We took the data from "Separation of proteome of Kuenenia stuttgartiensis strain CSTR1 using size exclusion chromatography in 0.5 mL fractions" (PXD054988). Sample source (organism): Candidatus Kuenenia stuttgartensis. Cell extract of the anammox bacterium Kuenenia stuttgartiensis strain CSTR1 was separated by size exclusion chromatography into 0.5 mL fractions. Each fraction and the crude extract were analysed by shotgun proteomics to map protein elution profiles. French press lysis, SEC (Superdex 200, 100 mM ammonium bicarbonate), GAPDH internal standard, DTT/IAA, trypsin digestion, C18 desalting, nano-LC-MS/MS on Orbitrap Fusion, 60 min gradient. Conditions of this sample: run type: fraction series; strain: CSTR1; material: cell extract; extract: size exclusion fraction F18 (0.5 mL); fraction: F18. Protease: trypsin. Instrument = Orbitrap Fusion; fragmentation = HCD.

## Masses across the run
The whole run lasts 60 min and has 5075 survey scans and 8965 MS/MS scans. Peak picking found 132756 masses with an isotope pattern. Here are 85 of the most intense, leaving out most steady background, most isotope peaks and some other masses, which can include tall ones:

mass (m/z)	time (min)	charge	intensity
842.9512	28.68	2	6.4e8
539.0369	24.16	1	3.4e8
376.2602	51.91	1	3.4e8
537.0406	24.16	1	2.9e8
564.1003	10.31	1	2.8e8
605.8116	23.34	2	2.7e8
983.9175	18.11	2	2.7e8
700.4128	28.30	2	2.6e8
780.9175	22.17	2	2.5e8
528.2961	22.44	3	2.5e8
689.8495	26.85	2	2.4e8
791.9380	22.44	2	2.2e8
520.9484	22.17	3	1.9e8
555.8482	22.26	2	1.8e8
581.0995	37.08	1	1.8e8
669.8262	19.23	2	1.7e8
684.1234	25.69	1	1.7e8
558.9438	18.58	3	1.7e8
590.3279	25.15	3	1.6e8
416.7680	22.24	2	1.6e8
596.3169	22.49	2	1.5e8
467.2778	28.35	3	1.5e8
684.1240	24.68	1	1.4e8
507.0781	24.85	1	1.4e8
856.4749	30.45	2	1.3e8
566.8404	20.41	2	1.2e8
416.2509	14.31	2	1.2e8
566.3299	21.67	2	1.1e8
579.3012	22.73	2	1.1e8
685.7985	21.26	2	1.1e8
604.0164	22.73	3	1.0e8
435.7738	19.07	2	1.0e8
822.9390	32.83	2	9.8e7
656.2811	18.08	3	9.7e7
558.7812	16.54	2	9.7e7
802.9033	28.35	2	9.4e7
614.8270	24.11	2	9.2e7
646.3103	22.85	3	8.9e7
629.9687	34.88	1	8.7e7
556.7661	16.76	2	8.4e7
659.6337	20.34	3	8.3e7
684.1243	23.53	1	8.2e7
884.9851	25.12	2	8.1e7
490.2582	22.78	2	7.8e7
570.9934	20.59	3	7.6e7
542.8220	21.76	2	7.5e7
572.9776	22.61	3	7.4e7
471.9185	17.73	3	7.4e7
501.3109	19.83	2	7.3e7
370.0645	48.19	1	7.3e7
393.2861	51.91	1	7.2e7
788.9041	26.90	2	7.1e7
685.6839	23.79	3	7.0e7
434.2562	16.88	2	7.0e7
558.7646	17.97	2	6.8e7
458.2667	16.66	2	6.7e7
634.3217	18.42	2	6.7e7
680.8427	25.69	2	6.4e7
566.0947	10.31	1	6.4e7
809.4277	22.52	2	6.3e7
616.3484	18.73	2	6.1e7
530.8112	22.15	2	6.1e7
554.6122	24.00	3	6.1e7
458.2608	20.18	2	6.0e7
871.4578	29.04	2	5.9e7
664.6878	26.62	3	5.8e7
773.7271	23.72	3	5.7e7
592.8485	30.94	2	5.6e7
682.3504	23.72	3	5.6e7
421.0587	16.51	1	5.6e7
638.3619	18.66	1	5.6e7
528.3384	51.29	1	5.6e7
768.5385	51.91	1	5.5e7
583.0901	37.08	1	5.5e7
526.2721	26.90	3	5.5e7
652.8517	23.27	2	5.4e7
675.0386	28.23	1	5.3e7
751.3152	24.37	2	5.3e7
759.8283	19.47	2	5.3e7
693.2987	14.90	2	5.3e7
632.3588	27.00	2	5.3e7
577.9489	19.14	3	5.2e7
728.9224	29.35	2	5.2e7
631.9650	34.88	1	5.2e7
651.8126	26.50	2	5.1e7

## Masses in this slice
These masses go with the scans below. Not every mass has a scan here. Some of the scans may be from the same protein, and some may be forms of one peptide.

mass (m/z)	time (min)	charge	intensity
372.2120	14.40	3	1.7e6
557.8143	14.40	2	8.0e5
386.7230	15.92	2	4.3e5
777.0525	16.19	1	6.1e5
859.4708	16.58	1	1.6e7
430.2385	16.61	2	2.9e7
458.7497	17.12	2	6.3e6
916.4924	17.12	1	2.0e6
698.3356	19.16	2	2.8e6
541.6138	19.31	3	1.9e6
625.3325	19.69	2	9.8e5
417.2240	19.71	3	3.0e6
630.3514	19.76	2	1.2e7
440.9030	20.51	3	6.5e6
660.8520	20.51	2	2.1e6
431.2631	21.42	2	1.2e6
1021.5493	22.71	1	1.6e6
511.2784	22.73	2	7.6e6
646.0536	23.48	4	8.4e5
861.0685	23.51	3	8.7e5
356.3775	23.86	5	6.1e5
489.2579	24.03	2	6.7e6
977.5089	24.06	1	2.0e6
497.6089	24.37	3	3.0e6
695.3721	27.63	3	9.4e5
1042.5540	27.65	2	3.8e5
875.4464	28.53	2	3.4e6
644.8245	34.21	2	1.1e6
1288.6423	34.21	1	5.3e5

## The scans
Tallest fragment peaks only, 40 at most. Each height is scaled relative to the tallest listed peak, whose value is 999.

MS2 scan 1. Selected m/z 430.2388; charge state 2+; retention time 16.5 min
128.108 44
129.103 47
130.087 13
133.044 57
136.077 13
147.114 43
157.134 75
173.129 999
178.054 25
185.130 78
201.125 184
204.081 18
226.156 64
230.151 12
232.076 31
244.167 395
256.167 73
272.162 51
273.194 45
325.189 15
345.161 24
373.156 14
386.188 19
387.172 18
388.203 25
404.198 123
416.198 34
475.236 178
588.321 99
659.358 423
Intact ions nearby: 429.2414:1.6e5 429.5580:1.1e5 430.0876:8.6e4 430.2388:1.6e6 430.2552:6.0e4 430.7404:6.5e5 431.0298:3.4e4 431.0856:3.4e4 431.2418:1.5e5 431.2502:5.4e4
Top candidate: SIAIAC[Carbamidomethyl]PK
Confidence: 99%
Source protein: 4Fe-4S ferredoxin (KsCSTR_40350, Q1Q7P0, Kuenenia stuttgartiensis)
Labelled peaks: [(129.103, "y1-H2O"), (130.087, "y1-NH3"), (133.044, "imm. C(cam)"), (147.114, "y1"), (157.134, "internal IA-CO"), (173.129, "a2"), (185.130, "internal IA"), (201.125, "b2"), (204.081, "internal AC[Carbamidomethyl]-CO"), (226.156, "y2-H2O"), (232.076, "internal AC[Carbamidomethyl]"), (244.167, "y2"), (256.167, "internal AIA"), (272.162, "b3"), (345.161, "internal IAC[Carbamidomethyl]"), (386.188, "y3-H2O"), (387.172, "y3-NH3"), (404.198, "y3"), (416.198, "internal AIAC[Carbamidomethyl]"), (475.236, "y4"), (588.321, "y5"), (659.358, "y6")]

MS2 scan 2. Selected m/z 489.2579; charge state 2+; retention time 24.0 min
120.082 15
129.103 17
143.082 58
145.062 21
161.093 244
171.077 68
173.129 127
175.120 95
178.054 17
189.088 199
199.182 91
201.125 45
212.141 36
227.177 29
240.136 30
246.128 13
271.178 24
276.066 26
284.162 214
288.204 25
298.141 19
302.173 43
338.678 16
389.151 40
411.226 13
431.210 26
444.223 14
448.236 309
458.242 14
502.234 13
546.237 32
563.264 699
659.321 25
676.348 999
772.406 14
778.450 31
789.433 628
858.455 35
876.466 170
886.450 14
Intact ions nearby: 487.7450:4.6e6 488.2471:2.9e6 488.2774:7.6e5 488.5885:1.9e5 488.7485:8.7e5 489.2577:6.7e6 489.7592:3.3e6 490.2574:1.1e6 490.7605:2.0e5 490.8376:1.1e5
Top candidate: TSLLDC[Carbamidomethyl]IR
Confidence: 99%
Source protein: Translation initiation factor IF-2 (infB, Q1Q1G5, Kuenenia stuttgartiensis)
Labelled peaks: [(161.093, "a2"), (171.077, "b2-H2O"), (173.129, "internal SL-CO"), (175.120, "y1"), (189.088, "b2"), (199.182, "internal LL-CO"), (201.125, "internal SL"), (227.177, "internal LL"), (271.178, "y2-NH3"), (276.066, "internal DC[Carbamidomethyl]"), (284.162, "b3-H2O"), (288.204, "y2"), (302.173, "b3"), (338.678, "y5²⁺"), (389.151, "internal LDC[Carbamidomethyl]"), (431.210, "y3-NH3"), (448.236, "y3"), (502.234, "internal LLDC[Carbamidomethyl]"), (546.237, "y4-NH3"), (563.264, "y4"), (659.321, "y5-NH3"), (676.348, "y5"), (772.406, "y6-NH3"), (789.433, "y6"), (858.455, "y7-H2O"), (876.466, "y7")]

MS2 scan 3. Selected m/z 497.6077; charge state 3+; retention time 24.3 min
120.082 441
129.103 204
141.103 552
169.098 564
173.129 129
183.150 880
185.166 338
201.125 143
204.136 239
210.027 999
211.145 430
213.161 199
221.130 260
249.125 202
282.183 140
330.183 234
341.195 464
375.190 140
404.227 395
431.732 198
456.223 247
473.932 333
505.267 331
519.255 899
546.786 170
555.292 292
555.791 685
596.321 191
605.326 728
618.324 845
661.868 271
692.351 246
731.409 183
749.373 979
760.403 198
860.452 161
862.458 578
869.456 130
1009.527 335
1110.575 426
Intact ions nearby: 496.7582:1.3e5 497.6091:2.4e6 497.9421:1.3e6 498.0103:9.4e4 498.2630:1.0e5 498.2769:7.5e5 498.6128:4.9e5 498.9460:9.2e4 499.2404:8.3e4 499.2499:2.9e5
Top candidate: APIVTFLGHVDHGK
Confidence: 99%
Source protein: Translation initiation factor IF-2 (infB, Q1Q1G5, Kuenenia stuttgartiensis)
Labelled peaks: [(120.082, "imm. F"), (129.103, "y1-H2O"), (141.103, "a2"), (169.098, "b2"), (173.129, "internal VT-CO"), (183.150, "internal PI-CO"), (185.166, "internal IV-CO"), (201.125, "internal VT"), (204.136, "y2"), (211.145, "internal PI"), (213.161, "internal IV"), (221.130, "internal TF-CO"), (249.125, "internal TF"), (282.183, "b3"), (341.195, "y3"), (375.190, "y7²⁺"), (431.732, "y8²⁺"), (456.223, "y4"), (473.932, "y13³⁺"), (505.267, "y9²⁺"), (546.786, "y10-H2O²⁺"), (555.292, "y5"), (555.791, "y10²⁺"), (596.321, "y11-H2O²⁺"), (605.326, "y11²⁺"), (661.868, "y12²⁺"), (692.351, "y6"), (749.373, "y7"), (862.458, "y8"), (1009.527, "y9"), (1110.575, "y10")]

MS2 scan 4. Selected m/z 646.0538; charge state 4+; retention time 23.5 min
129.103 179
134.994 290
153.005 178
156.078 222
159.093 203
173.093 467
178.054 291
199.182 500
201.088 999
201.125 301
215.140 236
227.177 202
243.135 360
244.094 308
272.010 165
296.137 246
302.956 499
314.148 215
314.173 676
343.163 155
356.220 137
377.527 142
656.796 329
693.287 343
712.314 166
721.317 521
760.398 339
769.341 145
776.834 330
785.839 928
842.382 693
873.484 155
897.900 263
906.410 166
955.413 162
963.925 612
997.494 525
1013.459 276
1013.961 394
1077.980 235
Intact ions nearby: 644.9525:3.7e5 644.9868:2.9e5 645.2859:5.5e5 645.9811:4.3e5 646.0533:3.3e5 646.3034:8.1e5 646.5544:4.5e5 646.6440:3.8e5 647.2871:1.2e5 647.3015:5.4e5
Top candidate: AELIEVDQLEESNRGEGGFGHTGH
Confidence: 99%
Source protein: Deoxyuridine 5'-triphosphate nucleotidohydrolase (dut, Q1Q4T1, Kuenenia stuttgartiensis)
Labelled peaks: [(156.078, "y1"), (173.093, "a2"), (199.182, "internal LI-CO"), (201.088, "b2"), (215.140, "internal EL-CO"), (227.177, "internal LI"), (243.135, "internal EL"), (244.094, "internal DQ"), (296.137, "y3-H2O"), (314.148, "y3"), (314.173, "b3"), (343.163, "internal VDQ"), (356.220, "internal ELI"), (656.796, "y13²⁺"), (712.314, "y7"), (721.317, "y14²⁺"), (769.341, "y8"), (776.834, "y15-H2O²⁺"), (785.839, "y15²⁺"), (842.382, "y16²⁺"), (897.900, "y17-NH3²⁺"), (906.410, "y17²⁺"), (955.413, "y10"), (963.925, "y18²⁺"), (1013.459, "y19²⁺"), (1013.961, "y19²⁺ M+1"), (1077.980, "y20²⁺")]

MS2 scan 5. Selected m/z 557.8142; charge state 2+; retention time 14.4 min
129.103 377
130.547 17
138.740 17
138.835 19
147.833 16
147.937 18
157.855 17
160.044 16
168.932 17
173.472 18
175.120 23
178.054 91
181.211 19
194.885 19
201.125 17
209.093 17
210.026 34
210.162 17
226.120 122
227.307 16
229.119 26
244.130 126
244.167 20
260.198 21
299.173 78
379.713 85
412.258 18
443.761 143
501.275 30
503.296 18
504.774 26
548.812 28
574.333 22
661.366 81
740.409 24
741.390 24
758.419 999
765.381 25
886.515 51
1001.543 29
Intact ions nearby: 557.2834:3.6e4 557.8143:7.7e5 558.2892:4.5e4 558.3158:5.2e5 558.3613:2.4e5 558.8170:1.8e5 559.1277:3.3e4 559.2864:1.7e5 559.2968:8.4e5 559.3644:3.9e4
Top candidate: IDKPSANTLR
Confidence: 99%
Source protein: Translation initiation factor IF-2 (infB, Q1Q1G5, Kuenenia stuttgartiensis)
Labelled peaks: [(175.120, "y1"), (201.125, "a2"), (229.119, "b2"), (244.130, "internal DK"), (379.713, "y7²⁺"), (443.761, "y8²⁺"), (501.275, "y9²⁺"), (503.296, "y4"), (548.812, "prec-H2O²⁺"), (574.333, "y5"), (661.366, "y6"), (740.409, "y7-H2O"), (741.390, "y7-NH3"), (758.419, "y7"), (886.515, "y8"), (1001.543, "y9")]

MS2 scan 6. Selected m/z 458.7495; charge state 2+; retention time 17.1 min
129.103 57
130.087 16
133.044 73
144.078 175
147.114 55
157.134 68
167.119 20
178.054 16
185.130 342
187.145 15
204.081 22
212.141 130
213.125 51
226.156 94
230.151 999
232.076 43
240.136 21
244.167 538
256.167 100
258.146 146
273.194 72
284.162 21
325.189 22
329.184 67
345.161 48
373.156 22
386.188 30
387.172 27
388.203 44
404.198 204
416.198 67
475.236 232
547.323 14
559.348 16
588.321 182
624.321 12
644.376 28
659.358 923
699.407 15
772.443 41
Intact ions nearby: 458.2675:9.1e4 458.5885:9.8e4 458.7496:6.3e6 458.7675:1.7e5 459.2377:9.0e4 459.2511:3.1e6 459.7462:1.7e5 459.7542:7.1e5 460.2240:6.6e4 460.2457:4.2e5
Against scan 1, this peptide measures about 57.02 Da heavier. Recurring here: scan 1's y1, y2, y3, y4, y5 and y6. Moved by the same mass: that scan's b2 to 258.146, b3 to 329.184.
Top candidate: [Carbamidomethyl]-SIAIAC[Carbamidomethyl]PK
Confidence: 90%
Source protein: 4Fe-4S ferredoxin (KsCSTR_40350, Q1Q7P0, Kuenenia stuttgartiensis)
Labelled peaks: [(129.103, "y1-H2O"), (130.087, "y1-NH3"), (133.044, "imm. C(cam)"), (147.114, "y1"), (157.134, "internal IA-CO"), (185.130, "internal IA"), (204.081, "internal AC[Carbamidomethyl]-CO"), (226.156, "y2-H2O"), (230.151, "a2"), (232.076, "internal AC[Carbamidomethyl]"), (240.136, "b2-H2O"), (244.167, "y2"), (256.167, "internal AIA"), (258.146, "b2"), (329.184, "b3"), (345.161, "internal IAC[Carbamidomethyl]"), (386.188, "y3-H2O"), (387.172, "y3-NH3"), (404.198, "y3"), (416.198, "internal AIAC[Carbamidomethyl]"), (475.236, "y4"), (588.321, "y5"), (659.358, "y6"), (772.443, "y7")]

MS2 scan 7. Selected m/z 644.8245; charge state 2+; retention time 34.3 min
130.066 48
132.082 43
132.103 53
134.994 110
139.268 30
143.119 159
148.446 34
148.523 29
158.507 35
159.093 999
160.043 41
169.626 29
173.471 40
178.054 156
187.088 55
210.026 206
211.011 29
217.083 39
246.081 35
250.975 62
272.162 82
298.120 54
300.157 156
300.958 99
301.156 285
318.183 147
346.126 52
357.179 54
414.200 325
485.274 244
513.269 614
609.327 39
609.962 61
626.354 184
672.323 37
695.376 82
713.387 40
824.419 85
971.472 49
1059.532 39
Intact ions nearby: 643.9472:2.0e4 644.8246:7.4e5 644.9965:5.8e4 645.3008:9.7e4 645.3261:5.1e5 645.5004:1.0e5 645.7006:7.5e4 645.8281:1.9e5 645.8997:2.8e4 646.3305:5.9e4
Top candidate: GIEGGVLSEEWI
Confidence: 99%
Source protein: 4Fe-4S ferredoxin (KsCSTR_40350, Q1Q7P0, Kuenenia stuttgartiensis)
Labelled peaks: [(132.103, "y1"), (143.119, "a2"), (159.093, "imm. W"), (217.083, "internal SE"), (272.162, "a3"), (300.157, "b3"), (318.183, "y2"), (346.126, "internal SEE"), (357.179, "b4"), (414.200, "b5"), (485.274, "a6"), (513.269, "b6"), (626.354, "b7"), (695.376, "b8-H2O"), (713.387, "b8"), (824.419, "b9-H2O"), (971.472, "b10")]

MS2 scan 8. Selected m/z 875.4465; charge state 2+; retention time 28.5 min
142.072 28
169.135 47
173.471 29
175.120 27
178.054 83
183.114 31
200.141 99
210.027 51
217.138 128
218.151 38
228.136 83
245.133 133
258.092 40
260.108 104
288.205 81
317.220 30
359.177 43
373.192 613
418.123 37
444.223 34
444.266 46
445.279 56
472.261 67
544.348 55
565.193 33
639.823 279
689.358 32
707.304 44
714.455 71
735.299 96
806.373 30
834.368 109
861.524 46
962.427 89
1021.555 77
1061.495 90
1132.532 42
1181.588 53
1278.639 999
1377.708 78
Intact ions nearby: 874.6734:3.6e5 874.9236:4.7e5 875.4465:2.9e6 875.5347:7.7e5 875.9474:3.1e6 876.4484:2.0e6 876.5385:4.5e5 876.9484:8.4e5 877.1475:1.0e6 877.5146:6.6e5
Top candidate: IMQVPC[Carbamidomethyl]C[Carbamidomethyl]FGLVQVAK
Confidence: 99%
Source protein: 4Fe-4S ferredoxin (KsCSTR_40350, Q1Q7P0, Kuenenia stuttgartiensis)
Labelled peaks: [(200.141, "y2-H2O"), (217.138, "a2"), (218.151, "y2"), (228.136, "internal QV"), (245.133, "b2"), (258.092, "internal PC[Carbamidomethyl]"), (260.108, "internal MQ"), (317.220, "y3"), (359.177, "internal MQV"), (373.192, "b3"), (418.123, "internal PC[Carbamidomethyl]C[Carbamidomethyl]"), (444.266, "a4"), (445.279, "y4"), (472.261, "b4"), (544.348, "y5"), (565.193, "internal PC[Carbamidomethyl]C[Carbamidomethyl]F"), (639.823, "y11²⁺"), (689.358, "y12²⁺"), (714.455, "y7"), (735.299, "internal PC[Carbamidomethyl]C[Carbamidomethyl]FGL"), (861.524, "y8"), (1021.555, "y9"), (1181.588, "y10"), (1278.639, "y11"), (1377.708, "y12")]

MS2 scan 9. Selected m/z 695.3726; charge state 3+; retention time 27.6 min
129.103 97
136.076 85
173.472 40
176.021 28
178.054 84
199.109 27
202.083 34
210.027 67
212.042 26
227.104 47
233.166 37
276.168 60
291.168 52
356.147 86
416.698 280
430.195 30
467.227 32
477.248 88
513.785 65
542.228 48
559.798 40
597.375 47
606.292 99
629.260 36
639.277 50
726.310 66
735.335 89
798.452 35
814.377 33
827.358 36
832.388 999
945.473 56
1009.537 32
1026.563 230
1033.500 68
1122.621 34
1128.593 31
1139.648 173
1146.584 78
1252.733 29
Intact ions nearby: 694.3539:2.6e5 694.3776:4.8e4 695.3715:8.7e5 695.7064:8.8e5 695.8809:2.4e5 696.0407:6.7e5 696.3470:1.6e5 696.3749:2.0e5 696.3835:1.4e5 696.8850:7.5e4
Top candidate: VKQQLSNLDLIPEEWSGK
Confidence: 99%
Source protein: Translation initiation factor IF-2 (infB, Q1Q1G5, Kuenenia stuttgartiensis)
Labelled peaks: [(129.103, "y1-H2O"), (199.109, "internal PE-CO"), (202.083, "internal SN"), (227.104, "internal PE"), (291.168, "y3"), (356.147, "internal PEE"), (416.698, "y7²⁺"), (430.195, "internal SNLD"), (477.248, "y4"), (513.785, "b9²⁺"), (542.228, "internal PEEW"), (597.375, "b5"), (606.292, "y5"), (629.260, "internal PEEWS"), (735.335, "y6"), (798.452, "b7"), (814.377, "y7-H2O"), (832.388, "y7"), (945.473, "y8"), (1009.537, "b9-NH3"), (1026.563, "b9"), (1122.621, "b10-NH3"), (1139.648, "b10"), (1252.733, "b11")]

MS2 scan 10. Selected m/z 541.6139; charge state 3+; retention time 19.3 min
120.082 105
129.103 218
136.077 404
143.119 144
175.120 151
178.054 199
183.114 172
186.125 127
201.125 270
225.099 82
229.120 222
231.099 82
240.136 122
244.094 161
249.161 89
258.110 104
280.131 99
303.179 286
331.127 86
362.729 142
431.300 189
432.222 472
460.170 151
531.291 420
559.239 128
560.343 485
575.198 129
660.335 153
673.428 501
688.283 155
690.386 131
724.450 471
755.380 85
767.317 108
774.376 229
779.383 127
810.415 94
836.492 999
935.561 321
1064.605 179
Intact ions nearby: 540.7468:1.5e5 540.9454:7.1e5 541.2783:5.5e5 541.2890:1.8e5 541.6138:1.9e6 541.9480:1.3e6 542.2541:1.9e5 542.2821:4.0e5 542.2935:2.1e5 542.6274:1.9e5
Top candidate: LDSDQEVYIEK[Carbamidomethyl]VK
Confidence: 65%
Could also be: LDSDQEVYIEKVK[Carbamidomethyl] (prob. 5%)
The site of the modification is ambiguous.
Source protein: 4Fe-4S ferredoxin (KsCSTR_40350, Q1Q7P0, Kuenenia stuttgartiensis), if the peptide is right
Labelled peaks for the leading candidate: [(129.103, "y1-H2O"), (136.077, "imm. Y"), (201.125, "a2"), (229.120, "b2"), (244.094, "internal DQ"), (258.110, "internal QE"), (331.127, "internal SDQ"), (431.300, "y3"), (460.170, "internal SDQE"), (559.239, "b5"), (560.343, "y4"), (673.428, "y5"), (688.283, "b6"), (755.380, "y12²⁺"), (836.492, "y6"), (935.561, "y7"), (1064.605, "y8")]

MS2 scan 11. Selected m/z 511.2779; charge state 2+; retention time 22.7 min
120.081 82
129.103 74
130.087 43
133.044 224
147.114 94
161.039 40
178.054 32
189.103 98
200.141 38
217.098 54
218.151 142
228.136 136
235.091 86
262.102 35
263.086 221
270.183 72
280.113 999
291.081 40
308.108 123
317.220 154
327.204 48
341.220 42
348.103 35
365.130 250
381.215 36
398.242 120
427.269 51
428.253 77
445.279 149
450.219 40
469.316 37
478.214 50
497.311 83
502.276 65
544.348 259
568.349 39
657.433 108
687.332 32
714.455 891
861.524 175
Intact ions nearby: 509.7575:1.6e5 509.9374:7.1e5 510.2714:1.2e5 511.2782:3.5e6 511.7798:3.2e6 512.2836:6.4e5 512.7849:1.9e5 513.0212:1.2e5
Against scan 8, the neutral mass is about 728.34 Da lighter. Recurring here: that scan's y2, y3, y4, y5, y7 and y8.
Top candidate: C[Carbamidomethyl]FGLVQVAK
Confidence: 99%
Source protein: 4Fe-4S ferredoxin (KsCSTR_40350, Q1Q7P0, Kuenenia stuttgartiensis)
Labelled peaks: [(120.081, "imm. F"), (129.103, "y1-H2O"), (130.087, "y1-NH3"), (133.044, "a1"), (147.114, "y1"), (200.141, "y2-H2O"), (218.151, "y2"), (228.136, "internal VQ"), (270.183, "internal GLV"), (280.113, "a2"), (308.108, "b2"), (317.220, "y3"), (327.204, "internal VQV"), (341.220, "internal LVQ"), (365.130, "b3"), (398.242, "internal GLVQ"), (427.269, "y4-H2O"), (428.253, "y4-NH3"), (445.279, "y4"), (450.219, "a4"), (478.214, "b4"), (502.276, "prec-H2O²⁺"), (544.348, "y5"), (657.433, "y6"), (687.332, "b6-H2O"), (714.455, "y7"), (861.524, "y8")]

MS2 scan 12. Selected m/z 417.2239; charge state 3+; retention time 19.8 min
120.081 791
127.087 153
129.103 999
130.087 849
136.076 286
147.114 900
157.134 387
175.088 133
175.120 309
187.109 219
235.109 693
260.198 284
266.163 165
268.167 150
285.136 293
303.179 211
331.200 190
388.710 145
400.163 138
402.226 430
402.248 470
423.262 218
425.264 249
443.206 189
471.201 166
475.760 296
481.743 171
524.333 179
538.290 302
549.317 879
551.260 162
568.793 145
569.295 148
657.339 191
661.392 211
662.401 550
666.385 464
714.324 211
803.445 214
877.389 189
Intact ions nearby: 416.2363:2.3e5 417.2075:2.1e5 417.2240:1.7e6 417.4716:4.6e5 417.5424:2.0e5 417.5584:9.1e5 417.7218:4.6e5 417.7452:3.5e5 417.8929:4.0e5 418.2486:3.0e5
Top candidate: LADFHKDYLK
Confidence: 99%
Source protein: 4Fe-4S ferredoxin (KsCSTR_40350, Q1Q7P0, Kuenenia stuttgartiensis)
Labelled peaks: [(120.081, "imm. F"), (129.103, "y1-H2O"), (130.087, "y1-NH3"), (136.076, "imm. Y"), (147.114, "y1"), (157.134, "a2"), (260.198, "y2"), (266.163, "internal HK"), (285.136, "internal FH"), (400.163, "internal DFH"), (402.226, "y6²⁺"), (423.262, "y3"), (471.201, "internal ADFH"), (475.760, "y7²⁺"), (538.290, "y4"), (568.793, "y9²⁺"), (569.295, "y9²⁺ M+1"), (666.385, "y5"), (803.445, "y6")]

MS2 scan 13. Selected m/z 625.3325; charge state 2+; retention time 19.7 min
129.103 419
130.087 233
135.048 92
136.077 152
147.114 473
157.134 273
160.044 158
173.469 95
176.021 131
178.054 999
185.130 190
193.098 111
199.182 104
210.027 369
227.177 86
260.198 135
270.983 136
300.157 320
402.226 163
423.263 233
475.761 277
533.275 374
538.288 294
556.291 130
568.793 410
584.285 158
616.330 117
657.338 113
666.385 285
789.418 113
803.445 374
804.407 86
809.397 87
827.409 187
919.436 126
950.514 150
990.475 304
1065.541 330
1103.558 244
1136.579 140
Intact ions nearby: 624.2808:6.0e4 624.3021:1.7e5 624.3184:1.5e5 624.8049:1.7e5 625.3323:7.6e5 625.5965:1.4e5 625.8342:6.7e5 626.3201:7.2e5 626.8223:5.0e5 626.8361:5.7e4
Same neutral mass as scan 12, at another charge and at about the same time. The peaks in common include that scan's y2, y3, y4, y5, y6, y6²⁺, y7²⁺ and y9²⁺.
Top candidate: LADFHKDYLK
Confidence: 99%
Source protein: 4Fe-4S ferredoxin (KsCSTR_40350, Q1Q7P0, Kuenenia stuttgartiensis)
Labelled peaks: [(129.103, "y1-H2O"), (130.087, "y1-NH3"), (136.077, "imm. Y"), (147.114, "y1"), (157.134, "a2"), (185.130, "b2"), (260.198, "y2"), (300.157, "b3"), (402.226, "y6²⁺"), (423.263, "y3"), (475.761, "y7²⁺"), (533.275, "y8²⁺"), (538.288, "y4"), (556.291, "a5"), (568.793, "y9²⁺"), (584.285, "b5"), (616.330, "prec-H2O²⁺"), (666.385, "y5"), (803.445, "y6"), (809.397, "b7-H2O"), (827.409, "b7"), (950.514, "y7"), (990.475, "b8"), (1065.541, "y8"), (1103.558, "b9"), (1136.579, "y9")]

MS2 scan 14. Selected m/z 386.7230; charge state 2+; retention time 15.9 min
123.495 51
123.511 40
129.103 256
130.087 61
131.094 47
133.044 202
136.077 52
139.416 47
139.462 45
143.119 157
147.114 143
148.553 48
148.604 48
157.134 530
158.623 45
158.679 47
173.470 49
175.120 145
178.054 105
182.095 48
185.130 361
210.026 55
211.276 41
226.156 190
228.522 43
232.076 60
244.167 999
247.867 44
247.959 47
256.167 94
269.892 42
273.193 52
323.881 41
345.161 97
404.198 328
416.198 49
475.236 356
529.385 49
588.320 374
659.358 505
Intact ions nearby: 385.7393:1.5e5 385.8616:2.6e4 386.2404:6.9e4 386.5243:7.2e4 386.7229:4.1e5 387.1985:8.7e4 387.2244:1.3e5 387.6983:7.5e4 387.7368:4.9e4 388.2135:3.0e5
Against scan 1, the neutral mass is about 87.03 Da lighter. The peaks in common include scan 1's y1, y2, y3, y4, y5 and y6. Moved by the same mass: that scan's b3 to 185.130 (b2 here).
Top candidate: IAIAC[Carbamidomethyl]PK
Confidence: 99%
Source protein: 4Fe-4S ferredoxin (KsCSTR_40350, Q1Q7P0, Kuenenia stuttgartiensis)
Labelled peaks: [(129.103, "y1-H2O"), (130.087, "y1-NH3"), (133.044, "imm. C(cam)"), (147.114, "y1"), (157.134, "a2"), (185.130, "b2"), (226.156, "y2-H2O"), (232.076, "internal AC[Carbamidomethyl]"), (244.167, "y2"), (256.167, "internal AIA"), (345.161, "internal IAC[Carbamidomethyl]"), (404.198, "y3"), (416.198, "internal AIAC[Carbamidomethyl]"), (475.236, "y4"), (588.320, "y5"), (659.358, "y6")]

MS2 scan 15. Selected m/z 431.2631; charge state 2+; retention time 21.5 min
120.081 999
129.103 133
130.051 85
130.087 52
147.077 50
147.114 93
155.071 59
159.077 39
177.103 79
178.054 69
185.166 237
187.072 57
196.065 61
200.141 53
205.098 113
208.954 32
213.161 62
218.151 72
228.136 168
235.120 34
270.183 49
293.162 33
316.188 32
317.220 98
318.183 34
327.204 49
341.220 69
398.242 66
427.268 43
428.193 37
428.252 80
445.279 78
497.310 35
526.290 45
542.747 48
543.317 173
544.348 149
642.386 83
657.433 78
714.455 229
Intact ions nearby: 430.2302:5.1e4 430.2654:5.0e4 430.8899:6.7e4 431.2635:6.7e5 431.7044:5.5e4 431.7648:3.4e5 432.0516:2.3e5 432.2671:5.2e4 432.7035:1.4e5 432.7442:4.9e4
Relative to scan 11, the neutral mass is about 160.03 Da lighter. Shared peaks include that scan's y1, y2, y3, y4, y5, y6 and y7. Moved by the same mass: scan 11's b3 to 205.098 (b2 here), b4 to 318.183 (b3 here).
Top candidate: FGLVQVAK
Confidence: 99%
Source protein: 4Fe-4S ferredoxin (KsCSTR_40350, Q1Q7P0, Kuenenia stuttgartiensis)
Labelled peaks: [(120.081, "imm. F"), (129.103, "y1-H2O"), (130.087, "y1-NH3"), (147.114, "y1"), (177.103, "a2"), (185.166, "internal LV-CO"), (200.141, "y2-H2O"), (205.098, "b2"), (213.161, "internal LV"), (218.151, "y2"), (228.136, "internal VQ"), (270.183, "internal GLV"), (317.220, "y3"), (318.183, "b3"), (327.204, "internal VQV"), (341.220, "internal LVQ"), (398.242, "internal GLVQ"), (427.268, "y4-H2O"), (428.252, "y4-NH3"), (445.279, "y4"), (544.348, "y5"), (657.433, "y6"), (714.455, "y7")]

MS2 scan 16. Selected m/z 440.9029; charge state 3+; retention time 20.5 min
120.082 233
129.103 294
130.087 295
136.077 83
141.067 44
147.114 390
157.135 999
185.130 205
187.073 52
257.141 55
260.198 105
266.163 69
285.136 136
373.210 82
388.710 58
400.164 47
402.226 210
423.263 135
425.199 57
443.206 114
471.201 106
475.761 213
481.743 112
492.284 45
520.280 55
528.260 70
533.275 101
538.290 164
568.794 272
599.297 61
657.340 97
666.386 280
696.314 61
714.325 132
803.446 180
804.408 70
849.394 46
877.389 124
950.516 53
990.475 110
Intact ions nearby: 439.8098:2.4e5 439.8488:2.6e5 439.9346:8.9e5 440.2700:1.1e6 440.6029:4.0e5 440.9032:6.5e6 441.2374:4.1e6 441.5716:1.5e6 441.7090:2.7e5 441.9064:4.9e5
Compared with scan 13, this peptide measures about 71.04 Da heavier. Recurring here: scan 13's y4, y5, y6, y6²⁺, y7, y7²⁺, y8²⁺ and y9²⁺.
Top candidate: ALADFHKDYLK
Confidence: 99%
Source protein: 4Fe-4S ferredoxin (KsCSTR_40350, Q1Q7P0, Kuenenia stuttgartiensis)
Labelled peaks: [(120.082, "imm. F"), (129.103, "y1-H2O"), (130.087, "y1-NH3"), (136.077, "imm. Y"), (147.114, "y1"), (157.135, "a2"), (185.130, "b2"), (187.073, "internal AD"), (257.141, "internal FH-CO"), (260.198, "y2"), (266.163, "internal HK"), (285.136, "internal FH"), (400.164, "internal DFH"), (402.226, "y6²⁺"), (423.263, "y3"), (471.201, "internal ADFH"), (475.761, "y7²⁺"), (520.280, "y4-H2O"), (528.260, "internal DFHK"), (533.275, "y8²⁺"), (538.290, "y4"), (568.794, "y9²⁺"), (666.386, "y5"), (803.446, "y6"), (950.516, "y7")]

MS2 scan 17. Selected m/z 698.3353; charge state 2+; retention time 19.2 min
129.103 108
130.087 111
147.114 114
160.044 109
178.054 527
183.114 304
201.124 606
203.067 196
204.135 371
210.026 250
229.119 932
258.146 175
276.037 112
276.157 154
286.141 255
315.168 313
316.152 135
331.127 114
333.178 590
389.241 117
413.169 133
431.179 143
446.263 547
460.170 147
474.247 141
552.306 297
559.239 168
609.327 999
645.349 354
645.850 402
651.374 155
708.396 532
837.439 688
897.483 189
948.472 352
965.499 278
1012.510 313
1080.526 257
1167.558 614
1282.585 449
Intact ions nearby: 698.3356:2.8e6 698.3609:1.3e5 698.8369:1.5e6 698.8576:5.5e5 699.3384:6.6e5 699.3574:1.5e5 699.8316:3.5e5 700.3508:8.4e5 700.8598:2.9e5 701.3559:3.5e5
Top candidate: LDSDQEVYIE[Carbamidomethyl]K
Confidence: 50%
Could also be: LDSDQE[Carbamidomethyl]VYIEK (prob. 25%)
The site of the modification is ambiguous.
Source protein: 4Fe-4S ferredoxin (KsCSTR_40350, Q1Q7P0, Kuenenia stuttgartiensis), if the peptide is right
Labelled peaks for the leading candidate: [(129.103, "y1-H2O"), (130.087, "y1-NH3"), (147.114, "y1"), (201.124, "a2"), (203.067, "internal DS"), (229.119, "b2"), (315.168, "y2-H2O"), (316.152, "b3"), (331.127, "internal SDQ"), (333.178, "y2"), (413.169, "b4-H2O"), (431.179, "b4"), (446.263, "y3"), (460.170, "internal SDQE"), (474.247, "y7-H2O²⁺"), (559.239, "b5"), (609.327, "y4"), (708.396, "y5"), (837.439, "y6"), (948.472, "y7-NH3"), (965.499, "y7"), (1080.526, "y8"), (1167.558, "y9"), (1282.585, "y10")]

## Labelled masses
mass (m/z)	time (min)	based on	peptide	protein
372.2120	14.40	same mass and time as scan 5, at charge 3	IDKPSANTLR	infB
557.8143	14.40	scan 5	IDKPSANTLR	infB
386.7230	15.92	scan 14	IAIAC[Carbamidomethyl]PK	4Fe-4S ferredoxin (Q1Q7P0)
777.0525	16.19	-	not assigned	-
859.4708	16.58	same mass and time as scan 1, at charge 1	SIAIAC[Carbamidomethyl]PK	4Fe-4S ferredoxin (Q1Q7P0)
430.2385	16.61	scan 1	SIAIAC[Carbamidomethyl]PK	4Fe-4S ferredoxin (Q1Q7P0)
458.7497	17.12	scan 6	[Carbamidomethyl]-SIAIAC[Carbamidomethyl]PK	4Fe-4S ferredoxin (Q1Q7P0)
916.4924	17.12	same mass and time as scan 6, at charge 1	[Carbamidomethyl]-SIAIAC[Carbamidomethyl]PK	4Fe-4S ferredoxin (Q1Q7P0)
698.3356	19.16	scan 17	LDSDQEVYIE[Carbamidomethyl]K (only a guess)	4Fe-4S ferredoxin (Q1Q7P0), if the peptide is right
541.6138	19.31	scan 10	LDSDQEVYIEK[Carbamidomethyl]VK (uncertain)	4Fe-4S ferredoxin (Q1Q7P0), if the peptide is right
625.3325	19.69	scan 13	LADFHKDYLK	4Fe-4S ferredoxin (Q1Q7P0)
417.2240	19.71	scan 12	LADFHKDYLK	4Fe-4S ferredoxin (Q1Q7P0)
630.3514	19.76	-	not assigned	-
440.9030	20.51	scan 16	ALADFHKDYLK	4Fe-4S ferredoxin (Q1Q7P0)
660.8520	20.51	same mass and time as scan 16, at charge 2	ALADFHKDYLK	4Fe-4S ferredoxin (Q1Q7P0)
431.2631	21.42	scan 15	FGLVQVAK	4Fe-4S ferredoxin (Q1Q7P0)
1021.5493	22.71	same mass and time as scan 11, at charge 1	C[Carbamidomethyl]FGLVQVAK	4Fe-4S ferredoxin (Q1Q7P0)
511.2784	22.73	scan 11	C[Carbamidomethyl]FGLVQVAK	4Fe-4S ferredoxin (Q1Q7P0)
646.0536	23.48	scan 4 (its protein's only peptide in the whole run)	AELIEVDQLEESNRGEGGFGHTGH	dut (rests on one peptide)
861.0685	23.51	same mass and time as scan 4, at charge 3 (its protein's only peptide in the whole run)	AELIEVDQLEESNRGEGGFGHTGH	dut (rests on one peptide)
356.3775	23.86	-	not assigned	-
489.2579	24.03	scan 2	TSLLDC[Carbamidomethyl]IR	infB
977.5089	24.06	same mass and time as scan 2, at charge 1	TSLLDC[Carbamidomethyl]IR	infB
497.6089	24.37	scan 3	APIVTFLGHVDHGK	infB
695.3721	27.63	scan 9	VKQQLSNLDLIPEEWSGK	infB
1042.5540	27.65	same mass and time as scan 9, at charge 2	VKQQLSNLDLIPEEWSGK	infB
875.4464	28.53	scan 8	IMQVPC[Carbamidomethyl]C[Carbamidomethyl]FGLVQVAK	4Fe-4S ferredoxin (Q1Q7P0)
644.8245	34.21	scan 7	GIEGGVLSEEWI	4Fe-4S ferredoxin (Q1Q7P0)
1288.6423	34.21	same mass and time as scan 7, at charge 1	GIEGGVLSEEWI	4Fe-4S ferredoxin (Q1Q7P0)

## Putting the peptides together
- Scans 1, 6, 7, 8, 11, 12, 13, 14, 15 and 16: 8 peptides of 4Fe-4S ferredoxin (KsCSTR_40350, Q1Q7P0, Kuenenia stuttgartiensis). These scans cover residues 62-72, 75-82, 110-124 and 142-153 of its 153 residues. Scans 10 and 17 may belong here too.
- Scans 2, 3, 5 and 9: 4 peptides of Translation initiation factor IF-2 (infB, Q1Q1G5, Kuenenia stuttgartiensis). These scans cover residues 242-263 and 351-378 of its 742 residues.